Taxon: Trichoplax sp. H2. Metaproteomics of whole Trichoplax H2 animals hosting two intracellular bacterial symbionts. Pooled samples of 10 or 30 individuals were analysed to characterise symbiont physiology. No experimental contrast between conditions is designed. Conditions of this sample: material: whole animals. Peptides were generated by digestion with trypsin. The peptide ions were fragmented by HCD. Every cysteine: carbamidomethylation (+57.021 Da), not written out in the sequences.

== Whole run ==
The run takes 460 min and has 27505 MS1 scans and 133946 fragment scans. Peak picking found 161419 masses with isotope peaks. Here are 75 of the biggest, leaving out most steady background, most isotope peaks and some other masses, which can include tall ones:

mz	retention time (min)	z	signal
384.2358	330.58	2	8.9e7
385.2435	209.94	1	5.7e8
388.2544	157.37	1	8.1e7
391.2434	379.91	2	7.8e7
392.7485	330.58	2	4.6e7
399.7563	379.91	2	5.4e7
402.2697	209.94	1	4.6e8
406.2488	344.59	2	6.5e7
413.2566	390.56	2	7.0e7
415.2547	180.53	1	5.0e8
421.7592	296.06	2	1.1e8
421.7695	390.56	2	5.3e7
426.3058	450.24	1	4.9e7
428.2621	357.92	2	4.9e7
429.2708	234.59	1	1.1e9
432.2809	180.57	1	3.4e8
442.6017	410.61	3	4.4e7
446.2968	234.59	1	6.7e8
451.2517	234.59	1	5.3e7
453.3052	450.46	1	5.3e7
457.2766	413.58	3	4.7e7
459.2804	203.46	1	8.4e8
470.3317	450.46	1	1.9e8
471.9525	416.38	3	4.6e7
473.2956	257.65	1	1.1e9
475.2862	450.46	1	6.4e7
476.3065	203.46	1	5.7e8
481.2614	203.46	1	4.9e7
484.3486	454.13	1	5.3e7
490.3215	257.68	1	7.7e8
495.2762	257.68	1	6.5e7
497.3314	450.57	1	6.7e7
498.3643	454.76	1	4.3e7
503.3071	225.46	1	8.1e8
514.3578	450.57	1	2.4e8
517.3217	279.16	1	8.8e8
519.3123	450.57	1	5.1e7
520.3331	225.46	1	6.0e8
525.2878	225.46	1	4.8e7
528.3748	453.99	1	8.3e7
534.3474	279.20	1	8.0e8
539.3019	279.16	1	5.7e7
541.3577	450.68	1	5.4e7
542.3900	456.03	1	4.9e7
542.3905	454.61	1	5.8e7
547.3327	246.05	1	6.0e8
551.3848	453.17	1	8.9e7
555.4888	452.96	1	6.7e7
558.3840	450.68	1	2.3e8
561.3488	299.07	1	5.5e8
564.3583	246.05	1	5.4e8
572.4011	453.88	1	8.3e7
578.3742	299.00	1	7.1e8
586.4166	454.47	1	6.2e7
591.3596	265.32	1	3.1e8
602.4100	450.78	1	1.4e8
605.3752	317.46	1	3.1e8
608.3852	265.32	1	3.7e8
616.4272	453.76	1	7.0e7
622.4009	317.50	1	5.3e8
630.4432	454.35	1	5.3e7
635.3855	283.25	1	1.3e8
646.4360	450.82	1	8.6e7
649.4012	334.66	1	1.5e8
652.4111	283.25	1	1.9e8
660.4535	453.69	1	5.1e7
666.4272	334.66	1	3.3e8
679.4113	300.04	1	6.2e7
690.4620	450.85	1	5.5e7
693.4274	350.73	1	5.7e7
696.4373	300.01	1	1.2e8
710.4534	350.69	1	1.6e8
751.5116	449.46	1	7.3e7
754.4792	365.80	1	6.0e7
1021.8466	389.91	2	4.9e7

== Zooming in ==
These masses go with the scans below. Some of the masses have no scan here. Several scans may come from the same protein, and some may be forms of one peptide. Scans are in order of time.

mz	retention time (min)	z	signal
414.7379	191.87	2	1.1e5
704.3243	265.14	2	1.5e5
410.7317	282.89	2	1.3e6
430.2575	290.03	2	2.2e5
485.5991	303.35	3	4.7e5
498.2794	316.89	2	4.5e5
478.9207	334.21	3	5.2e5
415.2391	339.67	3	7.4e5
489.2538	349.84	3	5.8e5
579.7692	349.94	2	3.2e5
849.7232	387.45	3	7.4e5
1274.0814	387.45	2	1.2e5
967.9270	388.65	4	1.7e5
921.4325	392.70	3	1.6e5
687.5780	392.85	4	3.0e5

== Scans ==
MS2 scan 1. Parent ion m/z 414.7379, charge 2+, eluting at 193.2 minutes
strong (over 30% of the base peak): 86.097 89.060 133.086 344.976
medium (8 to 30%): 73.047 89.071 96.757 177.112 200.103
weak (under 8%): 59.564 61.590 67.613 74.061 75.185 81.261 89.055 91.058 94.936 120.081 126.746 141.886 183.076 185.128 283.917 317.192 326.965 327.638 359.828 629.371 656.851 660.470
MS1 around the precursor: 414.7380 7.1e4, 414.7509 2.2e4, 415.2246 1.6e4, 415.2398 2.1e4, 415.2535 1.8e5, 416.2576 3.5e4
Proposed sequence: AQAQIAAR
Match confidence: probable, 90%
From: Malate dehydrogenase (TRIADDRAFT_63987, B3S0L5, Trichoplax adhaerens)
Peak assignments: 317.192 is y3, 629.371 is y6, 200.103 is b2, 183.076 is b2-NH3, 86.097 is immonium L/I

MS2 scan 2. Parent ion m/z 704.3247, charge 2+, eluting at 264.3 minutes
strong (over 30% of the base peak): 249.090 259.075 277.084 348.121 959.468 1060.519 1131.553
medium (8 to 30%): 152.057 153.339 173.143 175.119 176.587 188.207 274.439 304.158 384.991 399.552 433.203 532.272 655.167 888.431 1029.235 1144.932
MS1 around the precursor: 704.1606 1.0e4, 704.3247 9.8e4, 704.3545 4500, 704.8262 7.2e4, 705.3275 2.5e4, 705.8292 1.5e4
Proposed sequence: M[+15.9949]EATANELVEER
Match confidence: secure, 99%
From: Malate dehydrogenase (TRIADDRAFT_63987, B3S0L5, Trichoplax adhaerens)
Peak assignments: 175.119 is y1, 304.158 is y2, 433.203 is y3, 532.272 is y4, 888.431 is y7, 959.468 is y8, 1060.519 is y9, 1131.553 is y10, 277.084 is b2, 348.121 is b3, 259.075 is b2-H2O, 249.090 is a2

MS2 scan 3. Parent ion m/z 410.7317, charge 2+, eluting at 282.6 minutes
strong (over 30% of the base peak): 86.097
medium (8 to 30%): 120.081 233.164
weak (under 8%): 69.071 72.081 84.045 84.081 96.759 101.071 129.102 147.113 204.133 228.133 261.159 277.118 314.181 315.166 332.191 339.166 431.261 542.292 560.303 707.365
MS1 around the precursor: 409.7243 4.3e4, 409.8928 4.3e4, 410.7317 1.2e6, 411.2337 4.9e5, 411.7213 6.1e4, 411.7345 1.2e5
Proposed sequence: IFEVQGK
Match confidence: secure, 99%
From: Malate dehydrogenase (TRIADDRAFT_63987, B3S0L5, Trichoplax adhaerens)
Peak assignments: 147.113 is y1, 204.133 is y2, 332.191 is y3, 431.261 is y4, 560.303 is y5, 707.365 is y6, 261.159 is b2, 129.102 is y1-H2O, 314.181 is y3-H2O, 315.166 is y3-NH3, 542.292 is y5-H2O, 233.164 is a2, 228.133 is int VQ, 277.118 is int FE, 72.081 is immonium V, 84.045 is immonium E-H2O, 84.081 is immonium K-NH3, 86.097 is immonium L/I, 101.071 is immonium Q, 120.081 is immonium F

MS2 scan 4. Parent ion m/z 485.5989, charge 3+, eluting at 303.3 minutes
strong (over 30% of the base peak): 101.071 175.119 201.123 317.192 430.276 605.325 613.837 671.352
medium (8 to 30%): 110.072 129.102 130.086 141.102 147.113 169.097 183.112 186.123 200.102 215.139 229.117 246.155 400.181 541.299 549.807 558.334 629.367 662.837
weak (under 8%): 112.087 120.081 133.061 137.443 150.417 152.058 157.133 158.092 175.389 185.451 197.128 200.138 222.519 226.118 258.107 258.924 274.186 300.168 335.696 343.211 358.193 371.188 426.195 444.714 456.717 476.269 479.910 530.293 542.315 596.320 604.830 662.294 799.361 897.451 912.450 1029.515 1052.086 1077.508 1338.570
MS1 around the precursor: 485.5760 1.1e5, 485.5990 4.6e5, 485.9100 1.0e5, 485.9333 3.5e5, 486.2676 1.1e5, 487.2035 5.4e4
Proposed sequence: LDQNRAQAQIAAR
Match confidence: secure, 99%
From: Malate dehydrogenase (TRIADDRAFT_63987, B3S0L5, Trichoplax adhaerens)
Peak assignments: 175.119 is y1, 246.155 is y2, 317.192 is y3, 430.276 is y4, 558.334 is y5, 629.367 is y6, 549.807 is y10++, 613.837 is y11++, 671.352 is y12++, 229.117 is b2, 897.451 is b8, 158.092 is y1-NH3, 300.168 is y3-NH3, 662.837 is y12-NH3++, 201.123 is a2, 200.102 is int AQ, 101.071 is immonium Q, 112.087 is immonium R-NH3

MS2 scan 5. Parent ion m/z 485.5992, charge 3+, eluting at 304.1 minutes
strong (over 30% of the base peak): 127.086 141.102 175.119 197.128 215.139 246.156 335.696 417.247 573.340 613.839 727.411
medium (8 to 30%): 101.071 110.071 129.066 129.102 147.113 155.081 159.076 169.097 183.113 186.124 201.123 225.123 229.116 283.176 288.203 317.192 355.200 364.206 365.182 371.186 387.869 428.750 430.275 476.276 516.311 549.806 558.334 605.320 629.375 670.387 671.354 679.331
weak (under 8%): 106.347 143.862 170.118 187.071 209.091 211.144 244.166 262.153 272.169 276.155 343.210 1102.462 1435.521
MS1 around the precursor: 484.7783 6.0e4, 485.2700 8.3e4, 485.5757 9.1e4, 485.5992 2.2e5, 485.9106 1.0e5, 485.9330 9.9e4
The same precursor as scan 4. Recurring here: that scan's y2, y3, y4, y5, y6, y10++, y11++ and y12++.
Proposed sequence: LDQNRAQAQIAAR
Match confidence: secure, 99%
From: Malate dehydrogenase (TRIADDRAFT_63987, B3S0L5, Trichoplax adhaerens)
Peak assignments: 175.119 is y1, 246.156 is y2, 317.192 is y3, 430.275 is y4, 558.334 is y5, 629.375 is y6, 549.806 is y10++, 613.839 is y11++, 671.354 is y12++, 229.116 is b2, 605.320 is b11++, 201.123 is a2, 101.071 is immonium Q

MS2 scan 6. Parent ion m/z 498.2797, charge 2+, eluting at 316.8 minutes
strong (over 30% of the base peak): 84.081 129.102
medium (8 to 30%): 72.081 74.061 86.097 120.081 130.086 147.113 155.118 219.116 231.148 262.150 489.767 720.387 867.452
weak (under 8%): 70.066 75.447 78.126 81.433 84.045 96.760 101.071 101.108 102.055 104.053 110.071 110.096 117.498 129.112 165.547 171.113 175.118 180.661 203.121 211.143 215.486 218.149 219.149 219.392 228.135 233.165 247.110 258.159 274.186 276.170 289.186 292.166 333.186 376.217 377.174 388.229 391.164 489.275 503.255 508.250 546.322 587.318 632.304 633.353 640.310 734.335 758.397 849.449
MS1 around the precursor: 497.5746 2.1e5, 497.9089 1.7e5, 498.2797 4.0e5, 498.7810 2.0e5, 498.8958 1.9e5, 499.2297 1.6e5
Proposed sequence: KFSSAVSAAK
Match confidence: secure, 99%
From: Malate dehydrogenase (TRIADDRAFT_63987, B3S0L5, Trichoplax adhaerens)
Peak assignments: 147.113 is y1, 218.149 is y2, 289.186 is y3, 376.217 is y4, 546.322 is y6, 633.353 is y7, 720.387 is y8, 867.452 is y9, 276.170 is b2, 849.449 is b9, 129.102 is y1-H2O, 130.086 is y1-NH3, 258.159 is b2-H2O, 503.255 is b5-H2O, 101.108 is a1, 489.275 is parent-H2O++, 489.767 is parent-NH3++, 72.081 is immonium V, 84.081 is immonium K-NH3, 120.081 is immonium F

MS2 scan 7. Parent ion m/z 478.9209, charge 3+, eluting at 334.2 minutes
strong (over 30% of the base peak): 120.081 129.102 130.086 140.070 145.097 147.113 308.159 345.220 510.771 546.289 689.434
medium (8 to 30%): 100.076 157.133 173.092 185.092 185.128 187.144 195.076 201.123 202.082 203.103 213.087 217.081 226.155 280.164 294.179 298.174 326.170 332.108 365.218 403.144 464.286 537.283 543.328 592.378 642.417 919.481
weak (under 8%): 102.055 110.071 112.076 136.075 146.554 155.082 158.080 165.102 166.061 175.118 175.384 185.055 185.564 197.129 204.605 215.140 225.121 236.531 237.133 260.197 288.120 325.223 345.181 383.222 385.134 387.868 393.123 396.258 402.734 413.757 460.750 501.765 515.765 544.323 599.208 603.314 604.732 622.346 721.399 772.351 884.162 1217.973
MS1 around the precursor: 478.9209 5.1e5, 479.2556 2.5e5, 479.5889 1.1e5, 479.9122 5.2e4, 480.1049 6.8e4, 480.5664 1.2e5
Proposed sequence: ETIATDDPKVAFK
Match confidence: secure, 99%
From: Malate dehydrogenase (TRIADDRAFT_63987, B3S0L5, Trichoplax adhaerens)
Peak assignments: 147.113 is y1, 294.179 is y2, 365.218 is y3, 464.286 is y4, 592.378 is y5, 689.434 is y6, 345.220 is y6++, 402.734 is y7++, 919.481 is y8, 510.771 is y9++, 546.289 is y10++, 129.102 is y1-H2O, 130.086 is y1-NH3, 501.765 is y9-H2O++, 537.283 is y10-H2O++, 213.087 is b2-H2O, 326.170 is b3-H2O, 102.055 is a1, 203.103 is a2, 145.097 is int AT-CO, 155.082 is int AT-H2O, 157.133 is int IA-CO, 173.092 is int AT, 185.128 is int IA, 187.144 is int TI-CO, 197.129 is int TI-H2O, 215.140 is int TI, 217.081 is int TD, 226.155 is int PK, 288.120 is int ATD, 325.223 is int PKV, 332.108 is int TDD, 396.258 is int PKVA, 403.144 is int ATDD, 543.328 is int PKVAF, 120.081 is immonium F

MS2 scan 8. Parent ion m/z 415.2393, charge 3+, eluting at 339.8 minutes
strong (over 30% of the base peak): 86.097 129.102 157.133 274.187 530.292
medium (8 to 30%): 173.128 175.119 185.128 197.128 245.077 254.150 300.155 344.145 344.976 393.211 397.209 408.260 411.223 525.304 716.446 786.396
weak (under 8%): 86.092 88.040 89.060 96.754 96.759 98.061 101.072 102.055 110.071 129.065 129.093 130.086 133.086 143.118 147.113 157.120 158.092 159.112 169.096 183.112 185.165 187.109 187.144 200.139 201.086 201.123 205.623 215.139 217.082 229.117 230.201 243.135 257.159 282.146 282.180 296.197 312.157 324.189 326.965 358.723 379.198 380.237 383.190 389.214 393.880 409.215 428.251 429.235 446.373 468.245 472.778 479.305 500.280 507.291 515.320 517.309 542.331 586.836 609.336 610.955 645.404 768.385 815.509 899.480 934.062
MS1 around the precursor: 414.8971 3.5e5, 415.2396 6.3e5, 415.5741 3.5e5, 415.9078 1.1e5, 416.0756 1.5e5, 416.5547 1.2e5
Proposed sequence: AIDEVAKKDVR
Match confidence: secure, 99%
From: Malate dehydrogenase (TRIADDRAFT_63987, B3S0L5, Trichoplax adhaerens)
Peak assignments: 175.119 is y1, 274.187 is y2, 389.214 is y3, 517.309 is y4, 645.404 is y5, 716.446 is y6, 358.723 is y6++, 815.509 is y7, 408.260 is y7++, 472.778 is y8++, 530.292 is y9++, 586.836 is y10++, 185.128 is b2, 300.155 is b3, 428.251 is b8++, 158.092 is y1-NH3, 257.159 is y2-NH3, 500.280 is y4-NH3, 282.146 is b3-H2O, 157.133 is a2, 200.139 is int AK, 201.123 is int ID-CO, 217.082 is int DE-CO, 229.117 is int ID, 245.077 is int DE, 344.145 is int DEV, 86.097 is immonium L/I, 88.040 is immonium D, 102.055 is immonium E

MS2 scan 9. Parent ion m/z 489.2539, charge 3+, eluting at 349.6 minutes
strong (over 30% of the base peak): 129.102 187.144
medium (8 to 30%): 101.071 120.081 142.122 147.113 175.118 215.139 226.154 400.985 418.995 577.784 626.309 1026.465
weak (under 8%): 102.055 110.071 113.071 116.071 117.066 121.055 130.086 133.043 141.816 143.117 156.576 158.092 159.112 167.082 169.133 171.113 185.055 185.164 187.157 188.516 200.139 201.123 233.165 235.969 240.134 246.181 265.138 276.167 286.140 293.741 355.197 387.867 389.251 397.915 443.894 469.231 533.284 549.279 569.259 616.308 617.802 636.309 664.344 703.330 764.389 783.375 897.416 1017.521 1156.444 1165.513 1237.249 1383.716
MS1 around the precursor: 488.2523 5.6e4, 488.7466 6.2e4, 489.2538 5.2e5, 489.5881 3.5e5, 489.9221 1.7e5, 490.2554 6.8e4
Proposed sequence: TIPKENFSCLTR
Match confidence: secure, 99%
From: Malate dehydrogenase (TRIADDRAFT_63987, B3S0L5, Trichoplax adhaerens)
Peak assignments: 175.118 is y1, 276.167 is y2, 389.251 is y3, 549.279 is y4, 636.309 is y5, 783.375 is y6, 897.416 is y7, 1026.465 is y8, 577.784 is y9++, 626.309 is y10++, 215.139 is b2, 158.092 is y1-NH3, 617.802 is y10-NH3++, 187.144 is a2, 226.154 is int PK, 355.197 is int PKE, 616.308 is int PKENF, 102.055 is immonium E, 120.081 is immonium F, 133.043 is immonium C(cam)

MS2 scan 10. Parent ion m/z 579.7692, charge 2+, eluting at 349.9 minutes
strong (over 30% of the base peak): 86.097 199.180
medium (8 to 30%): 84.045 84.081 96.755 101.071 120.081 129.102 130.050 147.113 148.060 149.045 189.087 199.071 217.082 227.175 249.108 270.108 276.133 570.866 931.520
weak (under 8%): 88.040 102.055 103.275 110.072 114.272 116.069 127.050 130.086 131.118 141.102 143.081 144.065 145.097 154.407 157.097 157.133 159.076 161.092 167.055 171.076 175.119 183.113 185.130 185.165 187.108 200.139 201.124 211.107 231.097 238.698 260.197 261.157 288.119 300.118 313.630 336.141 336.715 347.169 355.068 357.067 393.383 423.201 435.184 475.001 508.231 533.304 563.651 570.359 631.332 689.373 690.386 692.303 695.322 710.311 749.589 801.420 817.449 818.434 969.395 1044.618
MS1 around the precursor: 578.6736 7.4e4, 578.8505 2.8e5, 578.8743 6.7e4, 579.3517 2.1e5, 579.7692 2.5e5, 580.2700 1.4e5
Proposed sequence: DTAFQFLSTE
Match confidence: secure, 99%
From: Malate dehydrogenase (TRIADDRAFT_63987, B3S0L5, Trichoplax adhaerens)
Peak assignments: 148.060 is y1, 249.108 is y2, 336.141 is y3, 217.082 is b2, 288.119 is b3, 435.184 is b4, 710.311 is b6, 130.050 is y1-H2O, 231.097 is y2-H2O, 199.071 is b2-H2O, 270.108 is b3-H2O, 692.303 is b6-H2O, 88.040 is a1, 189.087 is a2, 183.113 is int LS-H2O, 201.124 is int LS, 261.157 is int FL, 276.133 is int FQ, 347.169 is int AFQ, 423.201 is int FQF, 84.045 is immonium E-H2O, 86.097 is immonium L/I, 101.071 is immonium Q, 102.055 is immonium E, 120.081 is immonium F

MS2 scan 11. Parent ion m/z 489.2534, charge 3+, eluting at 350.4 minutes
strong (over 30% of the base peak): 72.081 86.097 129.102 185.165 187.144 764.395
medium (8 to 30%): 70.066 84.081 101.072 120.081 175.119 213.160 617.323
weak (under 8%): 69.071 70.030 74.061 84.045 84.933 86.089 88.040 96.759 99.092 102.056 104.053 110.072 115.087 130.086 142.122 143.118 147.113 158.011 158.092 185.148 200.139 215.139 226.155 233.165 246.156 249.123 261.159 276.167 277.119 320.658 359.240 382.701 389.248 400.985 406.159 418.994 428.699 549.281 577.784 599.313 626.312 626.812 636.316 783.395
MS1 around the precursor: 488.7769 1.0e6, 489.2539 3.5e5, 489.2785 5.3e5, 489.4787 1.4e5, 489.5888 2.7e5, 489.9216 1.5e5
The same precursor as scan 9. Recurring here: that scan's b2, y1, y2, y3, y4, y5, y9++ and y10++.
Proposed sequence: TIPKENFSCLTR
Match confidence: secure, 99%
From: Malate dehydrogenase (TRIADDRAFT_63987, B3S0L5, Trichoplax adhaerens)
Peak assignments: 175.119 is y1, 276.167 is y2, 389.248 is y3, 549.281 is y4, 636.316 is y5, 577.784 is y9++, 626.312 is y10++, 215.139 is b2, 158.092 is y1-NH3, 74.061 is a1, 187.144 is a2, 70.066 is immonium P, 84.045 is immonium E-H2O, 84.081 is immonium K-NH3, 86.097 is immonium L/I, 102.056 is immonium E, 120.081 is immonium F, 626.812 is y10++ iso1

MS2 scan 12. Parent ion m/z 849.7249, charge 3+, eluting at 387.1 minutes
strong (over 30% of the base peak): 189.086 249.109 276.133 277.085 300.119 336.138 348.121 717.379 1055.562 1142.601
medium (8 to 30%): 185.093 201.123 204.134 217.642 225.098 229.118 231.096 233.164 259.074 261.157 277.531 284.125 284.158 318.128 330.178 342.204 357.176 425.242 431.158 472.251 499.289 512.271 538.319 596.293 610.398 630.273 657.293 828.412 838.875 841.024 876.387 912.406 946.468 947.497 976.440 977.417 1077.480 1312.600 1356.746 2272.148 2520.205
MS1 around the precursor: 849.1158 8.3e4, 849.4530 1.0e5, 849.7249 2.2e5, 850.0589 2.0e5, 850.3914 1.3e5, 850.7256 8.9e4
Proposed sequence: M[+15.9949]EATANELVEERDTAFQFLSTE
Match confidence: probable, 90%
From: Malate dehydrogenase (TRIADDRAFT_63987, B3S0L5, Trichoplax adhaerens)
Peak assignments: 249.109 is y2, 336.138 is y3, 596.293 is y5, 277.085 is b2, 348.121 is b3, 876.387 is b8, 838.875 is b15++, 912.406 is b16++, 976.440 is b17++, 231.096 is y2-H2O, 318.128 is y3-H2O, 259.074 is b2-H2O, 284.125 is b3-CH4SO, 431.158 is b4-H2O, 342.204 is int ELV, 357.176 is int NEL

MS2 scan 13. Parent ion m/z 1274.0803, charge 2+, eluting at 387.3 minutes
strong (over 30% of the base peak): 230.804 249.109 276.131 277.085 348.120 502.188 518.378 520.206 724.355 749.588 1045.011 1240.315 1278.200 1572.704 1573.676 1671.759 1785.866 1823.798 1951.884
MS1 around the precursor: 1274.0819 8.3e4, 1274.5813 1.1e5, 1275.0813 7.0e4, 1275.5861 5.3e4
Same neutral mass as scan 12, in a different charge state and at about the same time. Shared peaks include that scan's b2, b3 and y2.
Proposed sequence: M[+15.9949]EATANELVEERDTAFQFLSTE
Match confidence: probable, 90%
From: Malate dehydrogenase (TRIADDRAFT_63987, B3S0L5, Trichoplax adhaerens)
Peak assignments: 249.109 is y2, 724.355 is y6, 1572.704 is y13, 1671.759 is y14, 277.085 is b2, 348.120 is b3, 520.206 is b5, 1823.798 is b16, 1951.884 is b17, 502.188 is b5-H2O, 276.131 is int FQ

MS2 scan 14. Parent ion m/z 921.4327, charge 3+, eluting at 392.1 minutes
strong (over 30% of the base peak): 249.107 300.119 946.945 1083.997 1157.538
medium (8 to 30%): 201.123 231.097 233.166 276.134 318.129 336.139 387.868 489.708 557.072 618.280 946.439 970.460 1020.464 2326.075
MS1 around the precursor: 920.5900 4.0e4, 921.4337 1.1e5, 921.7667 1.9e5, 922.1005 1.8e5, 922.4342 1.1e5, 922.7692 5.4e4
Compared with scan 12, this peptide measures about 215.12 Da heavier. Recurring here: that scan's y2 and y3. Moved by the same mass, divided by the ion's charge: scan 12's b15++ to 946.439 (b17++ here), b17++ to 1083.997 (b19++ here).
Proposed sequence: SKM[+15.9949]EATANELVEERDTAFQFLSTE
Match confidence: probable, 90%
From: Malate dehydrogenase (TRIADDRAFT_63987, B3S0L5, Trichoplax adhaerens)
Peak assignments: 249.107 is y2, 336.139 is y3, 489.708 is b9++, 946.439 is b17++, 1083.997 is b19++, 1157.538 is b20++, 231.097 is y2-H2O, 318.129 is y3-H2O, 201.123 is int LS, 276.134 is int KM[+15.9949]

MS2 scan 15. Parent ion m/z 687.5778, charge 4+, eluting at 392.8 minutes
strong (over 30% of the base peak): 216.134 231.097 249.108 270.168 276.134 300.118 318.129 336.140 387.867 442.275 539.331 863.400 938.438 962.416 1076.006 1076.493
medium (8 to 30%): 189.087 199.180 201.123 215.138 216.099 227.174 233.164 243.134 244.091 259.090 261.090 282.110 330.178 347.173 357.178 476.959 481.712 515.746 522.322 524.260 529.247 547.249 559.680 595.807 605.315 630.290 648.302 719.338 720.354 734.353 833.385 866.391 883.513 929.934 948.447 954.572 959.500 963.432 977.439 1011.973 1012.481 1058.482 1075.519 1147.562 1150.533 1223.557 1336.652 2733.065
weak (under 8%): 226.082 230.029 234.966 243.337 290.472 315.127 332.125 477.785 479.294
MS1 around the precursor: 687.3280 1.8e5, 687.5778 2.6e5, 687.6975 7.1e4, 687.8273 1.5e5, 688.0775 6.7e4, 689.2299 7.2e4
Proposed sequence: SKMEATANELVEERDTAFQFLSTE selected as M+1
Match confidence: secure, 99%
From: Malate dehydrogenase (TRIADDRAFT_63987, B3S0L5, Trichoplax adhaerens)
Peak assignments: 249.108 is y2, 336.140 is y3, 216.134 is b2, 347.173 is b3, 547.249 is b5, 648.302 is b6, 719.338 is b7, 833.385 is b8, 962.416 is b9, 481.712 is b9++, 1075.519 is b10, 938.438 is b17++, 1011.973 is b18++, 1076.006 is b19++, 231.097 is y2-H2O, 318.129 is y3-H2O, 948.447 is y16-H2O++, 529.247 is b5-H2O, 630.290 is b6-H2O, 1058.482 is b10-NH3, 929.934 is b17-NH3++, 315.127 is int ANE, 332.125 is int MEA, 357.178 is int NEL, 1012.481 is b18++ iso1

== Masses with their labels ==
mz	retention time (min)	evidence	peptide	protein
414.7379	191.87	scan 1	AQAQIAAR	Malate dehydrogenase (B3S0L5)
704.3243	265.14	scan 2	M[+15.9949]EATANELVEER	Malate dehydrogenase (B3S0L5)
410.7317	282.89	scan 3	IFEVQGK	Malate dehydrogenase (B3S0L5)
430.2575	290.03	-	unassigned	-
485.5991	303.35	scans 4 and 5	LDQNRAQAQIAAR	Malate dehydrogenase (B3S0L5)
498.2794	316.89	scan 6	KFSSAVSAAK	Malate dehydrogenase (B3S0L5)
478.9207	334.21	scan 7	ETIATDDPKVAFK	Malate dehydrogenase (B3S0L5)
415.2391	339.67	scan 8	AIDEVAKKDVR	Malate dehydrogenase (B3S0L5)
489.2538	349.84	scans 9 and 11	TIPKENFSCLTR	Malate dehydrogenase (B3S0L5)
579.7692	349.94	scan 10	DTAFQFLSTE	Malate dehydrogenase (B3S0L5)
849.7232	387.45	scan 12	M[+15.9949]EATANELVEERDTAFQFLSTE	Malate dehydrogenase (B3S0L5)
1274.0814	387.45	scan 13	M[+15.9949]EATANELVEERDTAFQFLSTE	Malate dehydrogenase (B3S0L5)
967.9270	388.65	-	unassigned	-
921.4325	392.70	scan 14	SKM[+15.9949]EATANELVEERDTAFQFLSTE	Malate dehydrogenase (B3S0L5)
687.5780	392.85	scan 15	SKMEATANELVEERDTAFQFLSTE selected as M+1	Malate dehydrogenase (B3S0L5)

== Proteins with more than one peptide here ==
- Scans 1, 2, 3, 4, 5, 6, 7, 8, 9, 10, 11, 12, 13, 14 and 15: 11 peptides of Malate dehydrogenase (TRIADDRAFT_63987, B3S0L5, Trichoplax adhaerens). These scans cover residues 134-146, 175-192, 213-237, 290-299 and 362-385 of its 385 residues.